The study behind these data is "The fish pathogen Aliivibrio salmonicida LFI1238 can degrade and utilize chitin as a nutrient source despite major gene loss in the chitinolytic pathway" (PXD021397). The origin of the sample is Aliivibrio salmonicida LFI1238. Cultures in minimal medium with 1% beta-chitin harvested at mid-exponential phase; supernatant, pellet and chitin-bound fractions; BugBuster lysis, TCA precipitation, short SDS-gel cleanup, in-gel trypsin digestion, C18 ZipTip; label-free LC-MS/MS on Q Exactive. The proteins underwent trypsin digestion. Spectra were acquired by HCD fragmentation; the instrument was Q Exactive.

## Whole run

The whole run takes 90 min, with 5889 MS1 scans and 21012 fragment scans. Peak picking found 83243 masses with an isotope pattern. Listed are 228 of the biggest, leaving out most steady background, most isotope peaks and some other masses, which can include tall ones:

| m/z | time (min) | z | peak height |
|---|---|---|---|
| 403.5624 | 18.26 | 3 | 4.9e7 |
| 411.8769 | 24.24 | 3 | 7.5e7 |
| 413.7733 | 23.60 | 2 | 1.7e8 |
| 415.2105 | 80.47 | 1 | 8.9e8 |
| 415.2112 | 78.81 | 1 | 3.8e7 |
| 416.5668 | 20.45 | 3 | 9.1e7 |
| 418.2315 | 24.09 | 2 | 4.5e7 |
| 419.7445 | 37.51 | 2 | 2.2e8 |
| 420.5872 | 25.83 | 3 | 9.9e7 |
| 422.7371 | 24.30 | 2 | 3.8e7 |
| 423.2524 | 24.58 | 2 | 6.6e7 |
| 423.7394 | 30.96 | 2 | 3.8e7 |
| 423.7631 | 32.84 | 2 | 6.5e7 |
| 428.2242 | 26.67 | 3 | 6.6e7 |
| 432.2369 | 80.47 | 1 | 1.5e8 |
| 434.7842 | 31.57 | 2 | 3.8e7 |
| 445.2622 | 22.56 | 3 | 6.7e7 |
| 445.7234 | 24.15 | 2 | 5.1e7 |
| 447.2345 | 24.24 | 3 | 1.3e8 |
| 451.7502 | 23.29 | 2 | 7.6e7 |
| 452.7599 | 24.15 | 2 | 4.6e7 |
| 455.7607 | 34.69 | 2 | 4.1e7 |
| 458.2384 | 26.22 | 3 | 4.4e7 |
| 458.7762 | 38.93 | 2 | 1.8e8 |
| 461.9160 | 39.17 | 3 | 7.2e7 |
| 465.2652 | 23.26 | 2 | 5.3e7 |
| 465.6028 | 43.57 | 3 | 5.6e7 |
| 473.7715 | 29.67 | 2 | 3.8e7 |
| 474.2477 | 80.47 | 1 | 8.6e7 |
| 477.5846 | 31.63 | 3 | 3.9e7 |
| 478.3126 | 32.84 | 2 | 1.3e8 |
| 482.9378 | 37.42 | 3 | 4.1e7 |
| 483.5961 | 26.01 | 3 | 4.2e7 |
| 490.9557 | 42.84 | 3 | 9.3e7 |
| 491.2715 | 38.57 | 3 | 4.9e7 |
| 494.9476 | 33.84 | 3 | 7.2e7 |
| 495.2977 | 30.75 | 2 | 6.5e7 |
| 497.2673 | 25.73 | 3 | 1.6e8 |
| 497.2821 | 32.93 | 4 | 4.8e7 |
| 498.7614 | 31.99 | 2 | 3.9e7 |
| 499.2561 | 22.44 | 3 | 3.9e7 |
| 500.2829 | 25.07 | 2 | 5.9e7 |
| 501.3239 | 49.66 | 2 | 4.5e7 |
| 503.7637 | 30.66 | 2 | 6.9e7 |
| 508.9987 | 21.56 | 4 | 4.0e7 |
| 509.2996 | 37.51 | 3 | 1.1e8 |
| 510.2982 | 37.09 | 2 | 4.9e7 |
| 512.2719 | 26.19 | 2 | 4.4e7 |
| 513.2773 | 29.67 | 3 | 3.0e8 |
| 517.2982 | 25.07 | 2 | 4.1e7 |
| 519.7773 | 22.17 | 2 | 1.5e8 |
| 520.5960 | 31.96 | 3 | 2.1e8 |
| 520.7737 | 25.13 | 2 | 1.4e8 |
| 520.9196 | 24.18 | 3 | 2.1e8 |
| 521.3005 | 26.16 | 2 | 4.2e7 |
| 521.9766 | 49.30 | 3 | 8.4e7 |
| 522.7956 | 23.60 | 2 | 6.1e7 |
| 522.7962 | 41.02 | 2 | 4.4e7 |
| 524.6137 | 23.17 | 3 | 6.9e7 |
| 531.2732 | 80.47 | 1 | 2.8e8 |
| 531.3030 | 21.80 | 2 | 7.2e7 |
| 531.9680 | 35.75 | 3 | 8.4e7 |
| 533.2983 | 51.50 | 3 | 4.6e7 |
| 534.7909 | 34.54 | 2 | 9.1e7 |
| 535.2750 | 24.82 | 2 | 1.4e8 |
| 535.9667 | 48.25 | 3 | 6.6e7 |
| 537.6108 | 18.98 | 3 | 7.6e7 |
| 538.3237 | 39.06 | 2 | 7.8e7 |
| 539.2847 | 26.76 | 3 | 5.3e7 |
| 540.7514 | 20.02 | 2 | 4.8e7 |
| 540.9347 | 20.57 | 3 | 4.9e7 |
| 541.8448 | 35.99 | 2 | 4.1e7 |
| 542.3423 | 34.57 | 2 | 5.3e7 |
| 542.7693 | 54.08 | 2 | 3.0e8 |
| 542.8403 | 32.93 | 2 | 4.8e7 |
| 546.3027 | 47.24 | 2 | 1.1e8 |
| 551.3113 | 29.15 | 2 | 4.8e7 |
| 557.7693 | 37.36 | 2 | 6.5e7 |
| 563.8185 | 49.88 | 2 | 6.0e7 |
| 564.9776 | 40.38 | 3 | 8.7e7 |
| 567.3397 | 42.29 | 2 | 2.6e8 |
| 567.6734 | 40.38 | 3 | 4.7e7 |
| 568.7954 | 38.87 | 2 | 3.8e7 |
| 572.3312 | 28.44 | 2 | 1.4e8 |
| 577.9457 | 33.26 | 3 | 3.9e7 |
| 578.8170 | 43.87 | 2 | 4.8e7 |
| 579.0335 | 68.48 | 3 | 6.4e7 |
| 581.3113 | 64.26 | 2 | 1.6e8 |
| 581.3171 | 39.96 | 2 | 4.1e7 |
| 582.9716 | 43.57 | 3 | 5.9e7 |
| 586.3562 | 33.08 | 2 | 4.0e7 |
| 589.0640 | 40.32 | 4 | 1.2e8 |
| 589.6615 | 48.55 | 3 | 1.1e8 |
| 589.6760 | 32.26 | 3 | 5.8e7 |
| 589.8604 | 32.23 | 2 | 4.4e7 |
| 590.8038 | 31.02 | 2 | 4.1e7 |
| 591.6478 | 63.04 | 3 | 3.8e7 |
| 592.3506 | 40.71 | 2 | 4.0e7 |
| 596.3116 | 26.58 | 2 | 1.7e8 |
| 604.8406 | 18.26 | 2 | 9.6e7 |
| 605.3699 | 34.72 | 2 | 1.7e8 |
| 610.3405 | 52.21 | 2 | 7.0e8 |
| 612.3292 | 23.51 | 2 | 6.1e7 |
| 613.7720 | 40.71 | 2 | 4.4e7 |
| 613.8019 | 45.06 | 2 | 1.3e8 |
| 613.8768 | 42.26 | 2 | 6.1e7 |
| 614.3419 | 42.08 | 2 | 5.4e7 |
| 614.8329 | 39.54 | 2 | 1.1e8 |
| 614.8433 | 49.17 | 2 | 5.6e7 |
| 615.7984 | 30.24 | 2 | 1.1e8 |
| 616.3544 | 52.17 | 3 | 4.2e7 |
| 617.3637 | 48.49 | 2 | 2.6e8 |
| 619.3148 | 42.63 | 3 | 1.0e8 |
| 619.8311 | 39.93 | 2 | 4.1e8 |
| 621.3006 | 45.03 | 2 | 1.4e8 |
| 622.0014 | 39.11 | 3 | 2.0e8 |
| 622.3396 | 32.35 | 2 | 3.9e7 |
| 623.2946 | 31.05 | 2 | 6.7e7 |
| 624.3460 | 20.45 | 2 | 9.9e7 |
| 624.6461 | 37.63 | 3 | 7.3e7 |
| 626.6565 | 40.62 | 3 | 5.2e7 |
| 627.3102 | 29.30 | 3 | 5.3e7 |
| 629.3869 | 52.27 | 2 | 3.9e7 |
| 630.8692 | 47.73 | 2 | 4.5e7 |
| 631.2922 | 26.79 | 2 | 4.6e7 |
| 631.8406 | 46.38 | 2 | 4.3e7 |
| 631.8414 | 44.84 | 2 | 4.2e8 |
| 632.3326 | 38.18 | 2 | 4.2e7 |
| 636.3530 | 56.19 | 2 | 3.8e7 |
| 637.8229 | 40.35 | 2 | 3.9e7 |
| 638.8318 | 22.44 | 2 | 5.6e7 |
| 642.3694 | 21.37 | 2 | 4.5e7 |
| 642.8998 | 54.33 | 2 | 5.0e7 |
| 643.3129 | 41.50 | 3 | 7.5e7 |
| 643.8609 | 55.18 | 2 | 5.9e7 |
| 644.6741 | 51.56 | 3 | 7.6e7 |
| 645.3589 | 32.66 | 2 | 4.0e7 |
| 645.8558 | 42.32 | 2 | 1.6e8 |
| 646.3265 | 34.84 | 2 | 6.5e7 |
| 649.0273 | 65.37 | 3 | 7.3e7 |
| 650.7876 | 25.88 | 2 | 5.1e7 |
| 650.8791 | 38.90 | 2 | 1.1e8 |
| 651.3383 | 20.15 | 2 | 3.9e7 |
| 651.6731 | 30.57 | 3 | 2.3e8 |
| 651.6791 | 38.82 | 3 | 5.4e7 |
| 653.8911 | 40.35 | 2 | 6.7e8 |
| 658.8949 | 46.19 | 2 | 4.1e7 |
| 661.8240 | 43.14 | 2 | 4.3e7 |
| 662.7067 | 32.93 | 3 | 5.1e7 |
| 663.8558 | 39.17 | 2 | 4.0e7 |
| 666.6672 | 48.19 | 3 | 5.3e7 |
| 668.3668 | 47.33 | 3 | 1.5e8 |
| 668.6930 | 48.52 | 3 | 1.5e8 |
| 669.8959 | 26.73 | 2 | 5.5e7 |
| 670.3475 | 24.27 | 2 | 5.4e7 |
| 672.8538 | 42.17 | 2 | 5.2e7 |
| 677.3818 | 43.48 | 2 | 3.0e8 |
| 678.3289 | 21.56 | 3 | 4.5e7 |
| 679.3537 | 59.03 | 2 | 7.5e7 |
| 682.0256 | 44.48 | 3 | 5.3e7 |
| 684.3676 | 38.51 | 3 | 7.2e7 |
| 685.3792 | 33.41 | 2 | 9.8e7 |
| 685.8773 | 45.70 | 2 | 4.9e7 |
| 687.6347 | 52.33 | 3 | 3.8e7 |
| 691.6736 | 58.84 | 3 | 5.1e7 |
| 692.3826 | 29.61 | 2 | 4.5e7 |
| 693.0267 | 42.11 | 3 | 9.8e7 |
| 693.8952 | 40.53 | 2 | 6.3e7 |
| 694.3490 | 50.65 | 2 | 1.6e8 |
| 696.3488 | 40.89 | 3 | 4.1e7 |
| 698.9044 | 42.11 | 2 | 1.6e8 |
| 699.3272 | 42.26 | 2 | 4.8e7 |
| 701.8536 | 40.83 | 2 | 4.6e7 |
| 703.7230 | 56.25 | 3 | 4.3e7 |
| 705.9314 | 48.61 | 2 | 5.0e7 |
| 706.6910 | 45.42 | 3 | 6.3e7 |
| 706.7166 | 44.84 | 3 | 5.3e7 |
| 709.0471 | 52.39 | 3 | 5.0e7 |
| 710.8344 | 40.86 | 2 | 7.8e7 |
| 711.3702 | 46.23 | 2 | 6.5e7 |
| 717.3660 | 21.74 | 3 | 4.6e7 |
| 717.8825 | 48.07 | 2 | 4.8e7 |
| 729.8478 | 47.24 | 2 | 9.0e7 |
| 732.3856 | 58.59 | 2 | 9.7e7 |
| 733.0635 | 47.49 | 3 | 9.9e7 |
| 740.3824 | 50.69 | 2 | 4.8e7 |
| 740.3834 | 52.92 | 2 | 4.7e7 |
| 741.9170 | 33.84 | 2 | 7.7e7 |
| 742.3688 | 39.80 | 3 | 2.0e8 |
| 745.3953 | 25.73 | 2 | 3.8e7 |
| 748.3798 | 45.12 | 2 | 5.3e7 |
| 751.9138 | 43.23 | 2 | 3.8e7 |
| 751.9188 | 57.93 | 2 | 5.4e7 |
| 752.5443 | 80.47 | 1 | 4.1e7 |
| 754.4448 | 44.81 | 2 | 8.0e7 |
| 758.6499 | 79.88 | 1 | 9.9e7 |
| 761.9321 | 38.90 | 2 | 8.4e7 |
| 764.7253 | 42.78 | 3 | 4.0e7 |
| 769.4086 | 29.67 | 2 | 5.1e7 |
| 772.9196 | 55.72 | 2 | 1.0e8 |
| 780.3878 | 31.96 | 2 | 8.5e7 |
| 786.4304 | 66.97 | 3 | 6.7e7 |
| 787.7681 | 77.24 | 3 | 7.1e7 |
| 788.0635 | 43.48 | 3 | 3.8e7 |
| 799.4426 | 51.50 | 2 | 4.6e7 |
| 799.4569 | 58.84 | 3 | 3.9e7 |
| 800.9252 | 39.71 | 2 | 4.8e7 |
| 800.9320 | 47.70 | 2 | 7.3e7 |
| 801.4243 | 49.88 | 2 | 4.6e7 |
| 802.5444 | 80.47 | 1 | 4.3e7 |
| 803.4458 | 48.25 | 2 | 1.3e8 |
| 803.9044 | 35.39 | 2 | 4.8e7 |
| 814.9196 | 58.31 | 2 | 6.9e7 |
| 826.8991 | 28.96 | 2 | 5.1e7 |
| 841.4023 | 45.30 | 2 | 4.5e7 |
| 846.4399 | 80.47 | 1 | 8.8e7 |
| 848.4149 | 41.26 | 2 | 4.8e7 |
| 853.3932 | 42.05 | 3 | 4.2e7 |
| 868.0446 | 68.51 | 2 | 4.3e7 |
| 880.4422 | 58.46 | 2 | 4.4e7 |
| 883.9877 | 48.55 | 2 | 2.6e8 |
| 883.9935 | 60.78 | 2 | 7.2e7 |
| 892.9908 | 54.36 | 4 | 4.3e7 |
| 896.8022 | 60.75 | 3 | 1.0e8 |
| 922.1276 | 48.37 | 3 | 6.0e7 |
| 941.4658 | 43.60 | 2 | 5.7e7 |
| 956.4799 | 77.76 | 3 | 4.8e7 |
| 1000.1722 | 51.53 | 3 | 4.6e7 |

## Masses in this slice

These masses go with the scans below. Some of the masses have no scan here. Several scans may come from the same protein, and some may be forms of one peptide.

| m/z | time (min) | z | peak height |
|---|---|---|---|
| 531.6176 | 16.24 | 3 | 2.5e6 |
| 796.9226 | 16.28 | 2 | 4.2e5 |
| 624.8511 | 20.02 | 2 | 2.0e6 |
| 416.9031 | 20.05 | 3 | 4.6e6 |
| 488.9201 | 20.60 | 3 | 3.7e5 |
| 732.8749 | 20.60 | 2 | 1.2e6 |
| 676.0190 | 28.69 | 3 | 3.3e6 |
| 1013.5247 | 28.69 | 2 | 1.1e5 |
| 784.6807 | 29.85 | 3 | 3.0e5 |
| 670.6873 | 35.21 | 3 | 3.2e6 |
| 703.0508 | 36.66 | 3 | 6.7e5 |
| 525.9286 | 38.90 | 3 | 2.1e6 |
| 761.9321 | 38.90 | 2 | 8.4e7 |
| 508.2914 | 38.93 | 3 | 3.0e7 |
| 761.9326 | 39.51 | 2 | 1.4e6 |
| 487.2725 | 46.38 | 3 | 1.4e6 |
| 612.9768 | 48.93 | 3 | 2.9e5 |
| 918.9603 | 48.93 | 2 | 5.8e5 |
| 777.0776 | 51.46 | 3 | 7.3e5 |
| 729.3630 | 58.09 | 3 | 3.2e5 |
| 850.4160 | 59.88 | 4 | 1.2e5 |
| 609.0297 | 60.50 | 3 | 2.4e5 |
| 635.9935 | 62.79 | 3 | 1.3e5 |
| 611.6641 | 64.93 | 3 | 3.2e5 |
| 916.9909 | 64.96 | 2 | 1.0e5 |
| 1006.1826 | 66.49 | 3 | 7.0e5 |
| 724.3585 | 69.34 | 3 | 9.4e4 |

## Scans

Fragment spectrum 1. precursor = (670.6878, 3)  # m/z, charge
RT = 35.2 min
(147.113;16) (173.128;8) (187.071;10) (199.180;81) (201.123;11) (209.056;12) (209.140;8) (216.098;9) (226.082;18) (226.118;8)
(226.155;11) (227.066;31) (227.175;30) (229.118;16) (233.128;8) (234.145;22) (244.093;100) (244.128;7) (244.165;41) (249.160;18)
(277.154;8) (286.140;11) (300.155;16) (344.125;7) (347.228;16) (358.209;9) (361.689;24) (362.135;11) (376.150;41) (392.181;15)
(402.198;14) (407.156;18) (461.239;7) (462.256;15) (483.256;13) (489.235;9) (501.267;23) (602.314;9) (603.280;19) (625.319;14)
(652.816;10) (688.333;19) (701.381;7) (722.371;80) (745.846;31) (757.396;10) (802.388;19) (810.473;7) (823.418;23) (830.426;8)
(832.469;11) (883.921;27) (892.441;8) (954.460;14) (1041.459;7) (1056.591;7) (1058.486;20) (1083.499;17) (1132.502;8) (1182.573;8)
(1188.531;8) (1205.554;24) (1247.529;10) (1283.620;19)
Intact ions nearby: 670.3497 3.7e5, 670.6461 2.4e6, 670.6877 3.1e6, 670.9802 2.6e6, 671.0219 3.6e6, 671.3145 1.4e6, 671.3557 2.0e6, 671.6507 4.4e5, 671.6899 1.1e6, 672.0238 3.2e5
Putative IDs:
  ILTGDKVTVEMTPYDLSK	99%
Ion assignments: 147.113: y1; 199.180: a2; 227.175: b2; 234.145: y2; 344.125: int. EMT-H2O; 347.228: y3; 361.689: y6^2; 362.135: int. EMT; 376.150: int. PYD; 392.181: int. YDL; 402.198: int. TGDK; 462.256: y4; 489.235: int. PYDL; 625.319: y5; 722.371: y6; 810.473: b8-H2O; 823.418: y7; 883.921: y16-NH3^2; 892.441: y16^2; 954.460: y8; 1056.591: b10; 1083.499: y9; 1182.573: y10; 1283.620: y11
Probably co-isolated: DQYLDAVFGEDRNENPK, charge 3, m/z 670.65; its peaks: 244.093: b2; 244.165: y2; 358.209: y3; 407.156: b3; 757.396: y6; 1058.486: y9; 1205.554: y10

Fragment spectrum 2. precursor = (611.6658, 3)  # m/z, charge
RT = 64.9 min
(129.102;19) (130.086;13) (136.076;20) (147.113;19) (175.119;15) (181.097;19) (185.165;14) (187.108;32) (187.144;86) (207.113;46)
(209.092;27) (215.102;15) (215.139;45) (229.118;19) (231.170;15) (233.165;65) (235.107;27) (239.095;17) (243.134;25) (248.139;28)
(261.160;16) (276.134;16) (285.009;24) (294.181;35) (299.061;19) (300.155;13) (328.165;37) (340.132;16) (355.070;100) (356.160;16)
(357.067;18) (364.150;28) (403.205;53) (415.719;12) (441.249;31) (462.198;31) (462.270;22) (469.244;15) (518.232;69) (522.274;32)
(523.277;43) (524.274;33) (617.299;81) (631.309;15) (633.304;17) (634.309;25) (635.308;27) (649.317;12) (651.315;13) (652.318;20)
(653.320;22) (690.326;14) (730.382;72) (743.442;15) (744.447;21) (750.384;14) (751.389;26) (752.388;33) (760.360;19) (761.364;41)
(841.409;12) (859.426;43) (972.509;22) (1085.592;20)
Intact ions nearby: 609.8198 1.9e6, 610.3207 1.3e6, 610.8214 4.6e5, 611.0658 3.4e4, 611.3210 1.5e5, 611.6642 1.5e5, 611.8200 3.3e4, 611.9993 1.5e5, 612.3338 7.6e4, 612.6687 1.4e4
Putative IDs:
  TLFTDAVLLELVDNNR	99%
Ion assignments: 175.119: y1; 187.144: a2; 215.139: b2; 364.150: int. FTD; 403.205: y3; 518.232: y4; 617.299: y5; 631.309: b6-H2O; 649.317: b6; 730.382: y6; 841.409: y7-H2O; 859.426: y7; 972.509: y8; 1085.592: y9

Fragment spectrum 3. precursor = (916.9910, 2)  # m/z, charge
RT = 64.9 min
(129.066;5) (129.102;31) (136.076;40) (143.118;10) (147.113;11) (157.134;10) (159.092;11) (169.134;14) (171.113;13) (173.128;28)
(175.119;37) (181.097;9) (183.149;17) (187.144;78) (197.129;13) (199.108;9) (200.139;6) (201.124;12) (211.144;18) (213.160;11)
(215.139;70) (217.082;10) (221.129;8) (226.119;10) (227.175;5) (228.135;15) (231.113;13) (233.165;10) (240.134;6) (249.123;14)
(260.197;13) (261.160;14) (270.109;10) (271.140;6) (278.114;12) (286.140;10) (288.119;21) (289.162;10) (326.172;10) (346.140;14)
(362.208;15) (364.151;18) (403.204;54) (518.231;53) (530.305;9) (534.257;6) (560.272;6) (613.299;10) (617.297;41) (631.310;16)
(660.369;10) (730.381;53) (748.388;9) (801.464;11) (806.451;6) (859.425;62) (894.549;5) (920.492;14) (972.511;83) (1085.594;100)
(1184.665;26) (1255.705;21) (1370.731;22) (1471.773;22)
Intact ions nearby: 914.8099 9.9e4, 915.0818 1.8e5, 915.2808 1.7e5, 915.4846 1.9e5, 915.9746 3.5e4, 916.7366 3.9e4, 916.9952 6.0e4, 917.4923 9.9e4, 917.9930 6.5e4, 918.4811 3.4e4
Same neutral mass as scan 2, in a different charge state and at about the same time. The peaks in common include that scan's y1, y3, y4, y5, y6, y7, y8 and y9.
Putative IDs:
  TLFTDAVLLELVDNNR	99%
Ion assignments: 143.118: int. AV-CO; 171.113: int. AV; 175.119: y1; 187.144: a2; 197.129: b2-H2O; 213.160: int. VL; 215.139: b2; 217.082: int. TD; 221.129: int. FT-CO; 227.175: int. LL; 231.113: int. FT-H2O; 233.165: int. LF-CO; 249.123: int. FT; 261.160: int. LF; 270.109: int. TDA-H2O; 286.140: int. DAV; 288.119: int. TDA; 289.162: y2; 346.140: int. FTD-H2O; 362.208: b3; 364.151: int. FTD; 403.204: y3; 518.231: y4; 560.272: b5-H2O; 617.297: y5; 631.310: b6-H2O; 730.381: y6; 748.388: b7; 859.425: y7; 972.511: y8; 1085.594: y9; 1184.665: y10; 1255.705: y11; 1370.731: y12; 1471.773: y13

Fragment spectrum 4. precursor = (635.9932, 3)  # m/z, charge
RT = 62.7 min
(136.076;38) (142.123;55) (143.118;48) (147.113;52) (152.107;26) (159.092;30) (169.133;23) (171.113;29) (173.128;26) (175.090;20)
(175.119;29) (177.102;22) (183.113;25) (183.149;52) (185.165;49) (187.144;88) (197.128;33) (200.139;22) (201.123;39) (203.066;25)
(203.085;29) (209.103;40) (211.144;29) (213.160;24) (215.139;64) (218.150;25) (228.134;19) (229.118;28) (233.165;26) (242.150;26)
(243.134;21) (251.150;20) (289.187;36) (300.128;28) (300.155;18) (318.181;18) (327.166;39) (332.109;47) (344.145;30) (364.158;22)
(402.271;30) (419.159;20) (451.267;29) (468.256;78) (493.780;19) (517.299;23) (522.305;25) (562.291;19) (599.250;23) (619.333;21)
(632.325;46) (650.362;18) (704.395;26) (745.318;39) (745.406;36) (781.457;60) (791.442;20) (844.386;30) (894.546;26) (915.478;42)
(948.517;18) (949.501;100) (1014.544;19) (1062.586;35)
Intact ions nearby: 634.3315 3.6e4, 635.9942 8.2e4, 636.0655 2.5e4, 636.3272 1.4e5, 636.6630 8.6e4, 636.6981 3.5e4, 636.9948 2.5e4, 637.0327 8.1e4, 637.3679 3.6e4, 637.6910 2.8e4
Putative IDs:
  MAESPTQVLGFLNDLAAK at M+1	90%
Ion assignments: 147.113: y1; 175.090: a2; 200.139: y2-H2O; 201.123: y2-NH3; 203.085: b2; 218.150: y2; 289.187: y3; 402.271: y4; 419.159: b4; 517.299: y5; 599.250: b6-H2O; 745.318: b7; 844.386: b8; 948.517: y9
Probably co-isolated: LTSDEIKQVISLIHAQL, charge 3, m/z 636.70; its peaks: 215.139: b2; 468.256: y4; 781.457: y7; 894.546: y8; 915.478: b8; 1014.544: b9

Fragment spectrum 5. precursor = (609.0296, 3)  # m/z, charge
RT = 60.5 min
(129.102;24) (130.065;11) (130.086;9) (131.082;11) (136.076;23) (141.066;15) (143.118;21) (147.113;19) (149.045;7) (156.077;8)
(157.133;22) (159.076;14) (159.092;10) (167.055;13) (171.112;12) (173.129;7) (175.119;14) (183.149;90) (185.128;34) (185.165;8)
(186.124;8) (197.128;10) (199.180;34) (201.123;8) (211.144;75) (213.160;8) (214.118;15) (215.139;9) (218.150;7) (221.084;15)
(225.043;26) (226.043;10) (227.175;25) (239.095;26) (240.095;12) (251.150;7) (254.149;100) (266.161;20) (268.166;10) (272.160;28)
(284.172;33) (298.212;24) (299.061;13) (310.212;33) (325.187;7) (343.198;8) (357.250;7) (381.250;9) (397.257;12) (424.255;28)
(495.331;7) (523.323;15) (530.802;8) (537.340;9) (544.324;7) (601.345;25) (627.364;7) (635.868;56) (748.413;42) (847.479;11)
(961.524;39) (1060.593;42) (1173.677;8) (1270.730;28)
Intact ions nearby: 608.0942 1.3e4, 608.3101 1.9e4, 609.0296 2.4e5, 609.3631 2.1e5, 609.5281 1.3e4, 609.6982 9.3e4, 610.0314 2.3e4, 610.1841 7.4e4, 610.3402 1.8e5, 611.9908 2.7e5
Putative IDs:
  GTLIAVPIVNVFGFIHK	98%
Ion assignments: 129.102: y1-H2O; 130.086: y1-NH3; 131.082: a2; 141.066: b2-H2O; 143.118: int. AV-CO; 147.113: y1; 157.133: int. IA-CO; 159.076: b2; 171.112: int. AV; 183.149: int. PI-CO; 185.128: int. IA; 185.165: int. IV-CO; 186.124: int. VN-CO; 197.128: int. VP; 199.180: int. LI-CO; 211.144: int. PI; 213.160: int. IV; 214.118: int. VN; 215.139: int. TL; 227.175: int. LI; 251.150: int. IH; 254.149: b3-H2O; 266.161: y2-H2O; 268.166: int. AVP; 272.160: b3; 284.172: y2; 298.212: int. LIA; 310.212: int. VPI; 381.250: int. IAVP; 397.257: y3; 424.255: int. PIVN; 523.323: int. PIVNV; 530.802: y9^2; 537.340: b6-H2O; 544.324: y4; 601.345: y5; 635.868: y11^2; 748.413: y6; 847.479: y7; 961.524: y8; 1060.593: y9; 1173.677: y10; 1270.730: y11

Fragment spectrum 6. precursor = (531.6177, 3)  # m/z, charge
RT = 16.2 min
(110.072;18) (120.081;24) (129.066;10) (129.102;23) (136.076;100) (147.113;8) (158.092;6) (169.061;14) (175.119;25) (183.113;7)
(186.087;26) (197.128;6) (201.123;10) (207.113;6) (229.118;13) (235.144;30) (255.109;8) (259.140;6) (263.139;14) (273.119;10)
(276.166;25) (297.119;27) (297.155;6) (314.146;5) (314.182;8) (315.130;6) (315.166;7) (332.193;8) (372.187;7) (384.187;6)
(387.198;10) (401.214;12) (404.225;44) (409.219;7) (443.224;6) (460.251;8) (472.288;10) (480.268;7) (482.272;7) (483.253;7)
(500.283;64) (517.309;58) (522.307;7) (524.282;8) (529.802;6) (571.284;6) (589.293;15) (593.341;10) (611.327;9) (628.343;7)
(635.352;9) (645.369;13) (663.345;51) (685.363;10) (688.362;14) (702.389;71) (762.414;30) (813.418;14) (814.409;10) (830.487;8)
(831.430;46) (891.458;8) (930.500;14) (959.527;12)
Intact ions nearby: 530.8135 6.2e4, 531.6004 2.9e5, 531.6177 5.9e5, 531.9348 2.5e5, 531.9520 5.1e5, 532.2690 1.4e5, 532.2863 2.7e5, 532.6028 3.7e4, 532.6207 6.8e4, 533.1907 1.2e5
Putative IDs:
  KGSQVYVEGQLQTR	99%
Ion assignments: 136.076: Y immonium; 158.092: y1-NH3; 175.119: y1; 186.087: int. GQ; 201.123: int. VE-CO; 229.118: int. VE; 235.144: int. VY-CO; 255.109: int. GSQ-H2O; 259.140: y2-NH3; 263.139: int. VY; 273.119: int. GSQ; 276.166: y2; 297.155: int. SQV-H2O; 314.182: y5-H2O^2; 315.166: int. SQV; 372.187: int. GSQV; 384.187: b4-NH3; 387.198: y3-NH3; 401.214: b4; 404.225: y3; 472.288: a5; 482.272: b5-H2O; 483.253: b5-NH3; 500.283: b5; 517.309: y4; 628.343: y5-NH3; 635.352: a6; 645.369: y5; 663.345: b6; 685.363: y6-NH3; 702.389: y6; 762.414: b7; 813.418: y7-H2O; 814.409: y7-NH3; 831.430: y7; 891.458: b8; 930.500: y8
Probably co-isolated: EGQKVSFEVEQGQK, charge 3, m/z 531.60; its peaks: 147.113: y1; 315.130: b3; 332.193: y3; 443.224: b4; 460.251: y4; 589.293: y5; 688.362: y6

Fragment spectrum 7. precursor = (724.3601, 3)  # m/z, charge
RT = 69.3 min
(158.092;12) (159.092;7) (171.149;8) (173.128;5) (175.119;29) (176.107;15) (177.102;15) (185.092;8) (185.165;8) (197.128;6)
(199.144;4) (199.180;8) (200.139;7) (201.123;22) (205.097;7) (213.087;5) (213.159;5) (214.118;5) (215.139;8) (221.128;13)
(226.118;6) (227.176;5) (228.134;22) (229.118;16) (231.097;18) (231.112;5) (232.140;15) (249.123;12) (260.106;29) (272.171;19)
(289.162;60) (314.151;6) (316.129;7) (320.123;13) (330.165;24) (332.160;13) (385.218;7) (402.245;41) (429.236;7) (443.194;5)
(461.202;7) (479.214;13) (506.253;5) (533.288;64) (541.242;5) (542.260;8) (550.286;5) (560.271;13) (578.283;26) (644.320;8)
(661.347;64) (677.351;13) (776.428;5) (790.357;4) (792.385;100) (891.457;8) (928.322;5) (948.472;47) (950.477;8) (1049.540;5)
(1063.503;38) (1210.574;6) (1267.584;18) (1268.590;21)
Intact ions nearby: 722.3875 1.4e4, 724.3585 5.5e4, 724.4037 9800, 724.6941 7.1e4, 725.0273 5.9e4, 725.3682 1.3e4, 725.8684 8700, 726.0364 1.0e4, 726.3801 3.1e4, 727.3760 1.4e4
Putative IDs:
  FTTEVVVQGFN[Deamidated]GVMQMLGGR	99%
Ion assignments: 158.092: y1-NH3; 171.149: int. VV-CO; 175.119: y1; 177.102: int. GF-CO; 199.144: int. VV; 200.139: int. VQ-CO; 201.123: int. EV-CO; 205.097: int. GF; 213.087: int. TE-H2O; 221.128: a2; 228.134: int. VQ; 229.118: int. EV; 231.097: int. TE; 231.112: b2-H2O; 232.140: y2; 249.123: b2; 260.106: int. MQ; 289.162: y3; 320.123: int. GFN[Deamidated]; 330.165: int. TEV; 332.160: b3-H2O; 385.218: y4-NH3; 402.245: y4; 429.236: int. TEVV; 461.202: b4-H2O; 479.214: b4; 533.288: y5; 550.286: a5; 560.271: b5-H2O; 578.283: b5; 644.320: y6-NH3; 661.347: y6; 677.351: b6; 792.385: y7; 891.457: y8; 948.472: y9; 1063.503: y10; 1210.574: y11; 1267.584: y12; 1268.590: y12 13C

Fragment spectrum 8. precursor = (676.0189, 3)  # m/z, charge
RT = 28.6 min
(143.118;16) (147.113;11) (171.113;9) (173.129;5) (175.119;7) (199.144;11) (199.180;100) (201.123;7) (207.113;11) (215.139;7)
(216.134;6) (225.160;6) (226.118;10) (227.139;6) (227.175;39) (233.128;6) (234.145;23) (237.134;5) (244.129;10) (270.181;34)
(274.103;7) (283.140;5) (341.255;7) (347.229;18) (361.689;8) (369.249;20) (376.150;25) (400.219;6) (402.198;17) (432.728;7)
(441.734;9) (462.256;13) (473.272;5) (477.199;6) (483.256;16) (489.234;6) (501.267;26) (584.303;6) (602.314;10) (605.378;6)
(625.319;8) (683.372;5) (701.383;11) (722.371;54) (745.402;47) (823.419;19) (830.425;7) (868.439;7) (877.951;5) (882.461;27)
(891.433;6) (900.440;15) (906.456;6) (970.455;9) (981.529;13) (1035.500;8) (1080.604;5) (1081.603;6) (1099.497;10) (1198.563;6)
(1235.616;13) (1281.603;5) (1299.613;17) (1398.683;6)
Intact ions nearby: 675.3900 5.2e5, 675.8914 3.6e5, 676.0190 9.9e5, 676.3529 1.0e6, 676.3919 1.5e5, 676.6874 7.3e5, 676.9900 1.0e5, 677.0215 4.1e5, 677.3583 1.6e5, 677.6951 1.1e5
Against scan 1, the neutral mass is about 15.99 Da heavier. The peaks in common include scan 1's y1, y2, y3, y4, y5, y6, y6^2 and y7. Shifted by that mass, divided by the ion's charge: that scan's y8 to 970.455, y9 to 1099.497, y10 to 1198.563, y11 to 1299.613, y16^2 to 900.440.
Putative IDs:
  ILTGDKVTVEM[Oxidation]TPYDLSK	99%
Ion assignments: 147.113: y1; 173.129: int. VT-CO; 199.180: a2; 201.123: int. VT; 215.139: int. LT; 216.134: y2-H2O; 227.175: b2; 234.145: y2; 244.129: int. DK; 274.103: int. TGD; 347.229: y3; 361.689: y6^2; 376.150: int. PYD; 400.219: int. GDKV; 402.198: int. TGDK; 462.256: y4; 477.199: int. TVEM[Oxidation]; 489.234: int. PYDL; 602.314: b11^2; 625.319: y5; 722.371: y6; 823.419: y7; 868.439: y16-CH4SO^2; 891.433: y16-H2O^2; 900.440: y16^2; 906.456: y8-CH4SO; 970.455: y8; 1035.500: y9-CH4SO; 1099.497: y9; 1198.563: y10; 1235.616: y11-CH4SO; 1281.603: y11-H2O; 1299.613: y11; 1398.683: y12

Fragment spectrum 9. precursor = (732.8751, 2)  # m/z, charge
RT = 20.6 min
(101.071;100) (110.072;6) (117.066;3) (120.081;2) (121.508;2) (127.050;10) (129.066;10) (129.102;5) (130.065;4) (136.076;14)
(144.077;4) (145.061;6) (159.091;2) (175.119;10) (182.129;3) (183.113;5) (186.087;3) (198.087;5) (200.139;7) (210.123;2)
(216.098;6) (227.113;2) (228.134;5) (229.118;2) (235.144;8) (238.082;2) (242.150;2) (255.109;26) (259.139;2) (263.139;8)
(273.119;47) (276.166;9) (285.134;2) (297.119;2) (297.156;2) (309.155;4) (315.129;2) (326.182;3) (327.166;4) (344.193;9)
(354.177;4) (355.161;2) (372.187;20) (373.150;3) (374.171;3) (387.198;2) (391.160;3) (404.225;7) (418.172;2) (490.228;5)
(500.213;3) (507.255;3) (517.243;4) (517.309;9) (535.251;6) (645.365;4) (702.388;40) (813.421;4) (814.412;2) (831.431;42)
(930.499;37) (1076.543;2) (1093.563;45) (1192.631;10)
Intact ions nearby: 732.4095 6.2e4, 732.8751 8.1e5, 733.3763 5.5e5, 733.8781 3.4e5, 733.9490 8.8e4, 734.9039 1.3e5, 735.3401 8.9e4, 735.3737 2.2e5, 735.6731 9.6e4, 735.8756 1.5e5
Compared with scan 6, the neutral mass is about 128.10 Da lighter. The peaks in common include scan 6's y1, y2, y3, y4, y5, y6, y7 and y8. Moved by the same mass: scan 6's b4 to 273.119 (b3 here), b5 to 372.187 (b4 here), b6 to 535.251 (b5 here).
Putative IDs:
  GSQVYVEGQLQTR	99%
Ion assignments: 101.071: Q immonium; 117.066: a2; 127.050: b2-H2O; 136.076: Y immonium; 145.061: b2; 175.119: y1; 186.087: int. GQ; 198.087: int. SQ-H2O; 200.139: int. QV-CO; 216.098: int. SQ; 228.134: int. QV; 229.118: int. VE; 235.144: int. VY-CO; 242.150: int. QL; 255.109: b3-H2O; 259.139: y2-NH3; 263.139: int. VY; 273.119: b3; 276.166: y2; 297.119: int. EGQ-H2O; 315.129: int. EGQ; 344.193: a4; 354.177: b4-H2O; 355.161: b4-NH3; 372.187: b4; 387.198: y3-NH3; 404.225: y3; 507.255: a5; 517.243: b5-H2O; 517.309: y4; 535.251: b5; 645.365: y5; 702.388: y6; 813.421: y7-H2O; 814.412: y7-NH3; 831.431: y7; 930.499: y8; 1076.543: y9-NH3; 1093.563: y9; 1192.631: y10

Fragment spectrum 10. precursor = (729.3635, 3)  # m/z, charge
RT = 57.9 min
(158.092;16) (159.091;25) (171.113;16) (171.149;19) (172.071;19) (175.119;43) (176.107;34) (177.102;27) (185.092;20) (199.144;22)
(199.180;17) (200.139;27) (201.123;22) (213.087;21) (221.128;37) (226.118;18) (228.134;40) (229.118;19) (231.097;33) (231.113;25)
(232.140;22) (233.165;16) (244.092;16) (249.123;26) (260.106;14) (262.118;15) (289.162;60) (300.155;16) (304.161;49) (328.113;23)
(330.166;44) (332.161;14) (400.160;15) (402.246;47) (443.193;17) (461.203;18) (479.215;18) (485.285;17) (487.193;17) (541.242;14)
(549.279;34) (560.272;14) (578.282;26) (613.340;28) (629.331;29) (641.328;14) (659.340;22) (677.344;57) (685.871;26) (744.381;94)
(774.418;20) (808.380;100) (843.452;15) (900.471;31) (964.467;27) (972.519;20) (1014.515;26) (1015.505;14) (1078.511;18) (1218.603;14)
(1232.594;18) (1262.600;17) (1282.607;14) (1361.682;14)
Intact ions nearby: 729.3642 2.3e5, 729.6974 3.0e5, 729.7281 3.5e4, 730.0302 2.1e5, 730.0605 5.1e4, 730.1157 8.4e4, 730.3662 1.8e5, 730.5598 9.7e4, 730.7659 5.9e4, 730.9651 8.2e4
Against scan 7, this peptide measures about 15.01 Da heavier. Recurring here: that scan's b2, b4, b5, b6, y1, y2, y3 and y4. Moved by the same mass: scan 7's y10 to 1078.511, y12 to 1282.607.
Putative IDs:
  FTTEVVVQGFNGVMQM[Oxidation]LGGR	90%
  FTTEVVVQGFNGVM[Oxidation]QMLGGR	5%
Ion assignments (best match): 158.092: y1-NH3; 171.113: int. LG; 171.149: int. VV-CO; 172.071: int. NG; 175.119: y1; 199.144: int. VV; 200.139: int. VQ-CO; 201.123: int. EV-CO; 213.087: int. TE-H2O; 221.128: a2; 228.134: int. VQ; 229.118: int. EV; 231.097: int. TE; 231.113: b2-H2O; 232.140: y2; 249.123: b2; 260.106: int. MQ; 262.118: int. FN; 289.162: y3; 330.166: int. TEV; 332.161: b3-H2O; 402.246: y4; 461.203: b4-H2O; 479.215: b4; 485.285: y5-CH4SO; 549.279: y5; 560.272: b5-H2O; 578.282: b5; 613.340: y6-CH4SO; 659.340: b6-H2O; 677.344: b6; 744.381: y7-CH4SO; 808.380: y7; 843.452: y8-CH4SO; 900.471: y9-CH4SO; 964.467: y9; 1014.515: y10-CH4SO; 1078.511: y10; 1218.603: y12-CH4SO; 1262.600: b12-NH3; 1282.607: y12; 1361.682: b13-NH3

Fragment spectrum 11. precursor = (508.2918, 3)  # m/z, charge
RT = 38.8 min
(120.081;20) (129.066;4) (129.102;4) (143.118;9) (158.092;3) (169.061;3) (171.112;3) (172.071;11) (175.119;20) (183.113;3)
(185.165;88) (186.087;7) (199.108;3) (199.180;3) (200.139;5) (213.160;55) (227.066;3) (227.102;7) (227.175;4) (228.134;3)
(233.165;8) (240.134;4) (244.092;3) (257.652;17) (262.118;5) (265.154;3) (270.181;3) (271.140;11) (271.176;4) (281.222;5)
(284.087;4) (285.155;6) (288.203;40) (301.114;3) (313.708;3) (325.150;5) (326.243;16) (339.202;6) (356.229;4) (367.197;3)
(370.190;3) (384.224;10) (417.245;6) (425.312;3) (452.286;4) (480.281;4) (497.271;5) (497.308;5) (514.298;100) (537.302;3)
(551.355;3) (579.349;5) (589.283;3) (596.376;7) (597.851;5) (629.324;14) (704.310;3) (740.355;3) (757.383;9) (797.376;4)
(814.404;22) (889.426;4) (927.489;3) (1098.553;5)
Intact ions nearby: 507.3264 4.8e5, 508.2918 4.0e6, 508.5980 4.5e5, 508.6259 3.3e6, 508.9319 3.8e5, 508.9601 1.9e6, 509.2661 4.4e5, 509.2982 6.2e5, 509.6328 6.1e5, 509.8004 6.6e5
Putative IDs:
  VILVGNLGQDPEIR	99%
Ion assignments: 143.118: int. LG-CO; 158.092: y1-NH3; 171.112: int. LG; 172.071: int. GN; 175.119: y1; 185.165: a2; 186.087: int. GQ; 199.108: int. PE-CO; 199.180: int. IL-CO; 200.139: int. NL-CO; 213.160: b2; 227.102: int. PE; 227.175: int. IL; 228.134: int. NL; 244.092: int. QD; 257.652: y4^2; 270.181: int. LVG; 271.140: int. VGN; 271.176: y2-NH3; 285.155: int. GNL; 288.203: y2; 301.114: int. GQD; 326.243: b3; 370.190: y6-H2O^2; 384.224: int. LVGN; 417.245: y3; 425.312: b4; 497.271: y4-NH3; 514.298: y4; 579.349: b6-NH3; 596.376: b6; 629.324: y5; 740.355: y6-NH3; 757.383: y6; 797.376: y7-NH3; 814.404: y7; 927.489: y8; 1098.553: y10

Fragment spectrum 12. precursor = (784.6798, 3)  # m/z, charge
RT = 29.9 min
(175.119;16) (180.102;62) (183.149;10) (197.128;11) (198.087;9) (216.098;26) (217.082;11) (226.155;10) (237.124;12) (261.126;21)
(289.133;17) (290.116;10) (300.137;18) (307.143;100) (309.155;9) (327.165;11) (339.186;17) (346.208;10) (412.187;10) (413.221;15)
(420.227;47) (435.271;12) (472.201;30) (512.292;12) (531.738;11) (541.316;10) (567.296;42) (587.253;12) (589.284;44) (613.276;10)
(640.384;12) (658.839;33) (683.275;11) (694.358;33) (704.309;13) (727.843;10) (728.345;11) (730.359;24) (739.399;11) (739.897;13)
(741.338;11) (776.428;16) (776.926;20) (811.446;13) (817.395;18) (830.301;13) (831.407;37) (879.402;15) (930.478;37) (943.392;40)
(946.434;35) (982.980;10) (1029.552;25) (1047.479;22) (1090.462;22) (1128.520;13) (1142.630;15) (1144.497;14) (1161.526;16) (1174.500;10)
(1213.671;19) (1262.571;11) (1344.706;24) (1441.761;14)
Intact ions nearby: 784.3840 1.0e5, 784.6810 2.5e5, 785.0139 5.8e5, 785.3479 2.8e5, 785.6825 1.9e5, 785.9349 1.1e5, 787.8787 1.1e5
Putative IDs:
  IM[Oxidation]NTHQSDFTNTDTYFLC[Carbamidomethyl]K	99%
Ion assignments: 197.128: b2-CH4SO; 198.087: int. NT-H2O; 216.098: int. NT; 217.082: int. TD; 261.126: b2; 289.133: y2-H2O; 290.116: y2-NH3; 307.143: y2; 412.187: int. TYF; 420.227: y3; 472.201: b8^2; 567.296: y4; 587.253: b10-H2O^2; 613.276: b5; 730.359: y5; 741.338: b6; 831.407: y6; 943.392: b8; 946.434: y7; 1047.479: y8; 1090.462: b9; 1144.497: y9-NH3; 1161.526: y9; 1262.571: y10
Probably co-isolated: KPMALVILDGYGHR, charge 2, m/z 785.43; its peaks: 175.119: y1; 226.155: b2; 541.316: b5; 589.284: y5; 640.384: b6; 704.309: y6; 817.395: y7; 930.478: y8; 1029.552: y9; 1142.630: y10; 1213.671: y11; 1344.706: y12; 1441.761: y13

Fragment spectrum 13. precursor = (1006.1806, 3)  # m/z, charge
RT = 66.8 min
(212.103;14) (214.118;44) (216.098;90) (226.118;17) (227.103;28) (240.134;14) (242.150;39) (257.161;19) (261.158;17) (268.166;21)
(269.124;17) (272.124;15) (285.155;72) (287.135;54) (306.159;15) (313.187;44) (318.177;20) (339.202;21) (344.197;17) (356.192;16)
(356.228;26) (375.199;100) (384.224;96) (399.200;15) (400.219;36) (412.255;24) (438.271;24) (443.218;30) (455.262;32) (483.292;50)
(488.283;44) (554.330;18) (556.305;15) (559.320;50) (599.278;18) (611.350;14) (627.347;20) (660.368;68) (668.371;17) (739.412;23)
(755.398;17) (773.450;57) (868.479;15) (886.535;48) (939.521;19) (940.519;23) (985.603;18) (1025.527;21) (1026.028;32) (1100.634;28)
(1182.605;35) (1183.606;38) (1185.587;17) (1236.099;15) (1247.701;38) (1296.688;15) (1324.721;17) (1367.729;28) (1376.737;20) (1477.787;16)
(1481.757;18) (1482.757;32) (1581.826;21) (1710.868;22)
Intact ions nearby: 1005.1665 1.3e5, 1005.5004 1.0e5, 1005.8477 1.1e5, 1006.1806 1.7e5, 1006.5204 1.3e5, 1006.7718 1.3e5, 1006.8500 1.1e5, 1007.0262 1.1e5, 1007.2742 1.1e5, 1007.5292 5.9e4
Putative IDs: unknown

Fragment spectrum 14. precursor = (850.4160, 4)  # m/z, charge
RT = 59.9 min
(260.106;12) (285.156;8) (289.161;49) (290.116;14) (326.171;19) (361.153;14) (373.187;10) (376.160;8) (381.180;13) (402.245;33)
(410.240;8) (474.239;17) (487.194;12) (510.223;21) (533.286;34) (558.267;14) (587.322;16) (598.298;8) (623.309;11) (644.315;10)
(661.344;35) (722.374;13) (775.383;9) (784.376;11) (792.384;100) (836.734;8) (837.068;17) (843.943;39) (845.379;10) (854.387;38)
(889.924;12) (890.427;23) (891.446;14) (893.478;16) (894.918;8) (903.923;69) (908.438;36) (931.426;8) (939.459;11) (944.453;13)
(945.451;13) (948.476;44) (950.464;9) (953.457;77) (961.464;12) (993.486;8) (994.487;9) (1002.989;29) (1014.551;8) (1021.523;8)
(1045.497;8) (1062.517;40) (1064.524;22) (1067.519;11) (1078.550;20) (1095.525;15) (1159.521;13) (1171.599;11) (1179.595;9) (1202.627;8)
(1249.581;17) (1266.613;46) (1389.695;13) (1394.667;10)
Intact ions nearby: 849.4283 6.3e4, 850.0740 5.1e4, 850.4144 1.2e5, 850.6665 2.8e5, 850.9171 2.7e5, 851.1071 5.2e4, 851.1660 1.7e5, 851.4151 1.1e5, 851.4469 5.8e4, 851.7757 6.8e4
Relative to scan 7, this peptide measures about 1227.58 Da heavier. Shared peaks include scan 7's y3, y4, y5, y6, y7, y8 and y9.
Putative IDs:
  KWQDQSGQDRFTTEVVVQGFNGVMQMLGGR	99%
Ion assignments: 260.106: int. MQ; 285.156: int. VQG; 289.161: y3; 376.160: int. GFNG; 402.245: y4; 533.286: y5; 558.267: b4; 644.315: y6-NH3; 661.344: y6; 792.384: y7; 836.734: b22^3; 837.068: b22^3 13C; 845.379: b14-H2O^2; 854.387: b14^2; 891.446: y8; 894.918: b15-H2O^2; 903.923: b15^2; 944.453: b16-H2O^2; 948.476: y9; 953.457: b16^2; 1002.989: b17^2; 1045.497: y10-NH3; 1062.517: y10; 1095.525: b19^2; 1249.581: y12-NH3; 1266.613: y12; 1394.667: y13
Probably co-isolated: AM[Oxidation]AALLSGETPLLSTGLGEVLEM[Oxidation]SK, charge 3, m/z 850.77; its peaks: 290.116: b3; 361.153: b4; 381.180: y3; 474.239: b5; 510.223: y4; 587.322: b6; 623.309: y5; 722.374: y6; 908.438: y8; 961.464: b10; 1021.523: y9; 1078.550: y10; 1171.599: b12; 1179.595: y11

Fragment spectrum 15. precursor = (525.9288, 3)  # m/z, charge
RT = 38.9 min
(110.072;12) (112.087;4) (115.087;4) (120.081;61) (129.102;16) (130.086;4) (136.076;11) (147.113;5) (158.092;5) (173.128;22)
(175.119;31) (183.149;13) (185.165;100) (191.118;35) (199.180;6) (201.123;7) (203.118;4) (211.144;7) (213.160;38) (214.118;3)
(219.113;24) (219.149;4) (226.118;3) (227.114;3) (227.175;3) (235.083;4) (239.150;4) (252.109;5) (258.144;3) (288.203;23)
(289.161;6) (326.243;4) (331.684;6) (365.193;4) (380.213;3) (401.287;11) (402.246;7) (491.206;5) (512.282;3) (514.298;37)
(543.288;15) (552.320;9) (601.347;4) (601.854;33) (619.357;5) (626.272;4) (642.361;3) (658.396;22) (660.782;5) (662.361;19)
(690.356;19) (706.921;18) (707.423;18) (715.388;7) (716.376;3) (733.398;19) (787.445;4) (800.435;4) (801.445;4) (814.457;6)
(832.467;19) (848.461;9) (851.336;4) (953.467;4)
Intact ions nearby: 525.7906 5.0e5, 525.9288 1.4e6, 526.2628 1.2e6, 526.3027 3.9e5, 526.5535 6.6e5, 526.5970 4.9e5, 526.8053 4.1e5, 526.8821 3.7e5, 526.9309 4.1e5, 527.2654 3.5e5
Putative IDs:
  VILVGNLGQDPEIR, carrying an iron(III) ion in place of three protons (+52.911 Da) at an undetermined site	40%
Ion assignments: 112.087: R-NH3 immonium; 158.092: y1-NH3; 175.119: y1; 185.165: a2; 213.160: b2; 288.203: y2; 326.243: b3; 514.298: y4

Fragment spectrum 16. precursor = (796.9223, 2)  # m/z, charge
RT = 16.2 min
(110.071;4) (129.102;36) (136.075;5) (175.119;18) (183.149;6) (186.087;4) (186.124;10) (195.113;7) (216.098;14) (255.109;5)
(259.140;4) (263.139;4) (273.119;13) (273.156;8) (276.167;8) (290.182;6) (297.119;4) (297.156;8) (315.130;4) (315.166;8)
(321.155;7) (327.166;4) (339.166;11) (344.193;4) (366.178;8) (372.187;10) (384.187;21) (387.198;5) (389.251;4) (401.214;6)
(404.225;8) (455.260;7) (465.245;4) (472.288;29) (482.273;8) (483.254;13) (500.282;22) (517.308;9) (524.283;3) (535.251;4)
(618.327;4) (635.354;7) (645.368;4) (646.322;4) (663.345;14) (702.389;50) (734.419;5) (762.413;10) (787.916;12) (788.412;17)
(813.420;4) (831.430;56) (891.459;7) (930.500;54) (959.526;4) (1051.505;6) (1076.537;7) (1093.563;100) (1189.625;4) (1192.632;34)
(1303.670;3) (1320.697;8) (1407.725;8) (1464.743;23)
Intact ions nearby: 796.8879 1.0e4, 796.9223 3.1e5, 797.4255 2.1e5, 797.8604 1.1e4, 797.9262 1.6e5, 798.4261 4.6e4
Same neutral mass as scan 6, in a different charge state and at about the same time. Recurring here: that scan's y1, y2, y3, y4, y5, y6, y7 and y8.
Putative IDs:
  KGSQVYVEGQLQTR	99%
Ion assignments: 136.075: Y immonium; 175.119: y1; 186.087: int. GQ; 186.124: b2; 216.098: int. SQ; 255.109: int. GSQ-H2O; 259.140: y2-NH3; 263.139: int. VY; 273.119: int. GSQ; 273.156: b3; 276.167: y2; 297.119: int. EGQ-H2O; 297.156: int. SQV-H2O; 315.130: int. EGQ; 315.166: int. SQV; 372.187: int. GSQV; 384.187: b4-NH3; 387.198: y3-NH3; 401.214: b4; 404.225: y3; 472.288: a5; 482.273: b5-H2O; 483.254: b5-NH3; 500.282: b5; 517.308: y4; 635.354: a6; 645.368: y5; 646.322: b6-NH3; 663.345: b6; 702.389: y6; 734.419: a7; 762.413: b7; 787.916: p-H2O^2; 788.412: p-NH3^2; 813.420: y7-H2O; 831.430: y7; 891.459: b8; 930.500: y8; 1076.537: b10; 1093.563: y9; 1189.625: b11; 1192.632: y10; 1303.670: y11-NH3; 1320.697: y11; 1407.725: y12; 1464.743: y13

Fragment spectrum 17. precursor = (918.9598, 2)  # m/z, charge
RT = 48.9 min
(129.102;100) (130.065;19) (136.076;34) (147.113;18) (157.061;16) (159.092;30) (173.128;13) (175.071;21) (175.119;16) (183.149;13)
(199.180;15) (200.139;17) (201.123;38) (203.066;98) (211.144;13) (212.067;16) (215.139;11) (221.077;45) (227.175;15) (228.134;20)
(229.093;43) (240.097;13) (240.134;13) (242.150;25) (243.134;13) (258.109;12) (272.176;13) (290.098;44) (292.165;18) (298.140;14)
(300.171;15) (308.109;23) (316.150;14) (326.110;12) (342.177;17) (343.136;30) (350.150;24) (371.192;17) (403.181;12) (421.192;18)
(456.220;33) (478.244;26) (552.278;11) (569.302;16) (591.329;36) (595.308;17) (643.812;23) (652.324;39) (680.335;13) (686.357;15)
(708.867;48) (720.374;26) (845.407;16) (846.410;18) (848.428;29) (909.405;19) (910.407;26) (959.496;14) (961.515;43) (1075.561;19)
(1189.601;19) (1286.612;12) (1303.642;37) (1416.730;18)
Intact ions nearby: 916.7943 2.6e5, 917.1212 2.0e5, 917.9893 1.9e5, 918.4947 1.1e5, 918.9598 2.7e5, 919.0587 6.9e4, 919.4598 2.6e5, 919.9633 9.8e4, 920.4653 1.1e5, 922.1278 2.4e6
Putative IDs:
  KYWLEQINNNLLSDS	99%
Ion assignments: 136.076: Y immonium; 159.092: W immonium; 173.128: int. LS-CO; 199.180: int. LL-CO; 200.139: int. IN-CO; 201.123: int. LS; 203.066: y2-H2O; 215.139: int. LE-CO; 221.077: y2; 227.175: int. LL; 228.134: int. IN; 229.093: int. NN; 240.097: int. EQ-H2O; 242.150: int. QI; 243.134: int. LE; 258.109: int. EQ; 272.176: int. WL-CO; 290.098: y3-H2O; 292.165: b2; 298.140: int. LSD-H2O; 300.171: int. WL; 308.109: y3; 316.150: int. LSD; 342.177: int. INN; 343.136: int. NNN; 350.150: int. YW; 371.192: int. LEQ; 403.181: y4-H2O; 421.192: y4; 456.220: int. INNN; 478.244: b3; 591.329: b4; 595.308: b9^2; 643.812: b10-NH3^2; 652.324: b10^2; 708.867: b11^2; 720.374: b5; 848.428: b6; 961.515: b7; 1075.561: b8; 1189.601: b9; 1286.612: b10-NH3; 1303.642: b10; 1416.730: b11

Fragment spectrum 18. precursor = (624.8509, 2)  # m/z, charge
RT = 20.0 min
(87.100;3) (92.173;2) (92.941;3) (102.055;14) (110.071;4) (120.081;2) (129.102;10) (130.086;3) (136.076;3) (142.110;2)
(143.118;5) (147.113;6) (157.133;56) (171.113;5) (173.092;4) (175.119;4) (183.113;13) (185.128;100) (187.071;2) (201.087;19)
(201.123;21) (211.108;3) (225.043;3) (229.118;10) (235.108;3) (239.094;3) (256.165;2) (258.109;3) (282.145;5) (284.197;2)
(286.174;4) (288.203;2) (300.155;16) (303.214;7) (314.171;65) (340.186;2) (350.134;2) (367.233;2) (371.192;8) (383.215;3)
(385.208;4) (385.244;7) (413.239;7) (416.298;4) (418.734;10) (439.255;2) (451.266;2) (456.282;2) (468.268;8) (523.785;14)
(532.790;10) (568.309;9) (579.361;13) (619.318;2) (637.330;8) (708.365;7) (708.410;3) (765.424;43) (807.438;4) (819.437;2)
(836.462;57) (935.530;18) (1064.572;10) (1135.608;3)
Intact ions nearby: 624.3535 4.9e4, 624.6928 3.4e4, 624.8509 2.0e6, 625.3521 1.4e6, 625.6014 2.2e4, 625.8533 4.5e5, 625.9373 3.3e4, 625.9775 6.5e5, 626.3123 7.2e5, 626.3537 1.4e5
Putative IDs:
  LAEVAGEYLRK	99%
Ion assignments: 102.055: E immonium; 129.102: y1-H2O; 130.086: y1-NH3; 136.076: Y immonium; 143.118: int. VA-CO; 147.113: y1; 157.133: a2; 171.113: int. VA; 173.092: int. AE-CO; 185.128: b2; 187.071: int. GE; 201.087: int. AE; 201.123: int. EV-CO; 211.108: int. EV-H2O; 229.118: int. EV; 258.109: int. AGE; 282.145: int. AEV-H2O; 286.174: a3; 300.155: int. AEV; 303.214: y2; 314.171: b3; 350.134: int. GEY; 371.192: int. AEVA; 383.215: y6^2; 385.244: a4; 413.239: b4; 416.298: y3; 418.734: y7^2; 468.268: y8^2; 523.785: y9-H2O^2; 532.790: y9^2; 568.309: y10^2; 579.361: y4; 708.410: y5; 765.424: y6; 819.437: y7-NH3; 836.462: y7; 935.530: y8; 1064.572: y9; 1135.608: y10

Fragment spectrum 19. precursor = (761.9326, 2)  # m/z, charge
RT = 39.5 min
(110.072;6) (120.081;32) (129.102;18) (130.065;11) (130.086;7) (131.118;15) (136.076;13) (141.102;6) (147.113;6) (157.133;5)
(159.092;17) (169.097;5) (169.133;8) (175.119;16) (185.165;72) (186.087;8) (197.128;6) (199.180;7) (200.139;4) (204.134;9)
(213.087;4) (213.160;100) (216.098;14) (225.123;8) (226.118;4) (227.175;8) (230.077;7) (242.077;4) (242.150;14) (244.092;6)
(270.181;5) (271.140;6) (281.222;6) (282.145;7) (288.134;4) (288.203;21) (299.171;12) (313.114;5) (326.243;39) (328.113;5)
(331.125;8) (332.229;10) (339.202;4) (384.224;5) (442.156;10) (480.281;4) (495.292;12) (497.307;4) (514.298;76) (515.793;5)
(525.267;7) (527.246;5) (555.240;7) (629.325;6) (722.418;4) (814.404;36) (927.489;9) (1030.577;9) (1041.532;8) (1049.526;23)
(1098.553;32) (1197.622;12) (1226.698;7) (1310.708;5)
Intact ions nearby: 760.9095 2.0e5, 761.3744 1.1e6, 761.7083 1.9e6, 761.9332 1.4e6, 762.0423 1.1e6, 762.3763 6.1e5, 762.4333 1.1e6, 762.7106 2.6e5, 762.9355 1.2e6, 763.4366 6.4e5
The same neutral mass as scan 11, at another charge. The peaks in common include that scan's b3, y1, y2, y4, y5, y7, y8 and y10.
Putative IDs:
  VILVGNLGQDPEIR	99%
Ion assignments: 175.119: y1; 185.165: a2; 186.087: int. GQ; 199.180: int. IL-CO; 213.087: int. DP; 213.160: b2; 216.098: int. QD-CO; 227.175: int. IL; 244.092: int. QD; 270.181: int. LVG; 271.140: int. VGN; 288.203: y2; 299.171: int. LGQ; 326.243: b3; 384.224: int. LVGN; 514.298: y4; 629.325: y5; 814.404: y7; 927.489: y8; 1041.532: y9; 1098.553: y10; 1197.622: y11; 1310.708: y12

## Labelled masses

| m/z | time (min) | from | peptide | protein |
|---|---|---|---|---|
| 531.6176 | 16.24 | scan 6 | KGSQVYVEGQLQTR | ssb |
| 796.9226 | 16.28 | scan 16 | KGSQVYVEGQLQTR | ssb |
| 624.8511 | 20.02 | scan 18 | LAEVAGEYLRK | ssb |
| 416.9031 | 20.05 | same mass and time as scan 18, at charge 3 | LAEVAGEYLRK | ssb |
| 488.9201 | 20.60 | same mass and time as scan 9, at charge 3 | GSQVYVEGQLQTR | ssb |
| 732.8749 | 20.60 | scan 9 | GSQVYVEGQLQTR | ssb |
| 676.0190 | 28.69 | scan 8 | ILTGDKVTVEM[Oxidation]TPYDLSK | infA |
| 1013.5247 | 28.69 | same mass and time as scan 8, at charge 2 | ILTGDKVTVEM[Oxidation]TPYDLSK | infA |
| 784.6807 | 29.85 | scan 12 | IM[Oxidation]NTHQSDFTNTDTYFLC[Carbamidomethyl]K | Uncharacterized protein (B6ET19) |
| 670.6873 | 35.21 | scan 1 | ILTGDKVTVEMTPYDLSK | infA |
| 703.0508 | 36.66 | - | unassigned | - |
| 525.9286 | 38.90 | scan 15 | VILVGNLGQDPEIR, carrying an iron(III) ion in place of three protons (+52.911 Da) at an undetermined site (only a guess) | ssb, if the peptide is right |
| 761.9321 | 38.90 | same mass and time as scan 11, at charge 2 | VILVGNLGQDPEIR | ssb |
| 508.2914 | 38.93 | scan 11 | VILVGNLGQDPEIR | ssb |
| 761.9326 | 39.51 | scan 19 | VILVGNLGQDPEIR | ssb |
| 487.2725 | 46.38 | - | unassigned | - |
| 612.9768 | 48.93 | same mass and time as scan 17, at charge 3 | KYWLEQINNNLLSDS | Uncharacterized protein (B6ET19) |
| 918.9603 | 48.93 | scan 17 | KYWLEQINNNLLSDS | Uncharacterized protein (B6ET19) |
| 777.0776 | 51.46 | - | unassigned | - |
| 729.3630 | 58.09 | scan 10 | FTTEVVVQGFNGVMQM[Oxidation]LGGR (site uncertain) | ssb |
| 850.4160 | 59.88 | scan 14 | KWQDQSGQDRFTTEVVVQGFNGVMQMLGGR | ssb |
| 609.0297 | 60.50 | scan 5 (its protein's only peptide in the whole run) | GTLIAVPIVNVFGFIHK | Succinylglutamate desuccinylase/Aspartoacylase catalytic domain-containing protein (B6EH17) (rests on one peptide) |
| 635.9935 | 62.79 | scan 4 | MAESPTQVLGFLNDLAAK at M+1 | prlC |
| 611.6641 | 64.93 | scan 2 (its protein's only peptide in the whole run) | TLFTDAVLLELVDNNR | Iron transporterer, plasmic binding protein (B6EPW5) (rests on one peptide) |
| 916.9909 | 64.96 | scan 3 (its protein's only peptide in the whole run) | TLFTDAVLLELVDNNR | Iron transporterer, plasmic binding protein (B6EPW5) (rests on one peptide) |
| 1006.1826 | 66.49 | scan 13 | unassigned | - |
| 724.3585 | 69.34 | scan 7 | FTTEVVVQGFN[Deamidated]GVMQMLGGR | ssb |

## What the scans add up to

- Scans 6, 7, 9, 10, 11, 14, 16, 18 and 19: 6 peptides of Single-stranded DNA-binding protein (ssb, B6EM65). These scans cover residues 9-22 and 64-117 of its 183 residues. Scan 15 may belong here too.
- Scans 12 and 17: 2 peptides of Uncharacterized protein (VSAL_p840_48, B6ET19). These scans cover residues 70-88 and 108-122 of its 122 residues.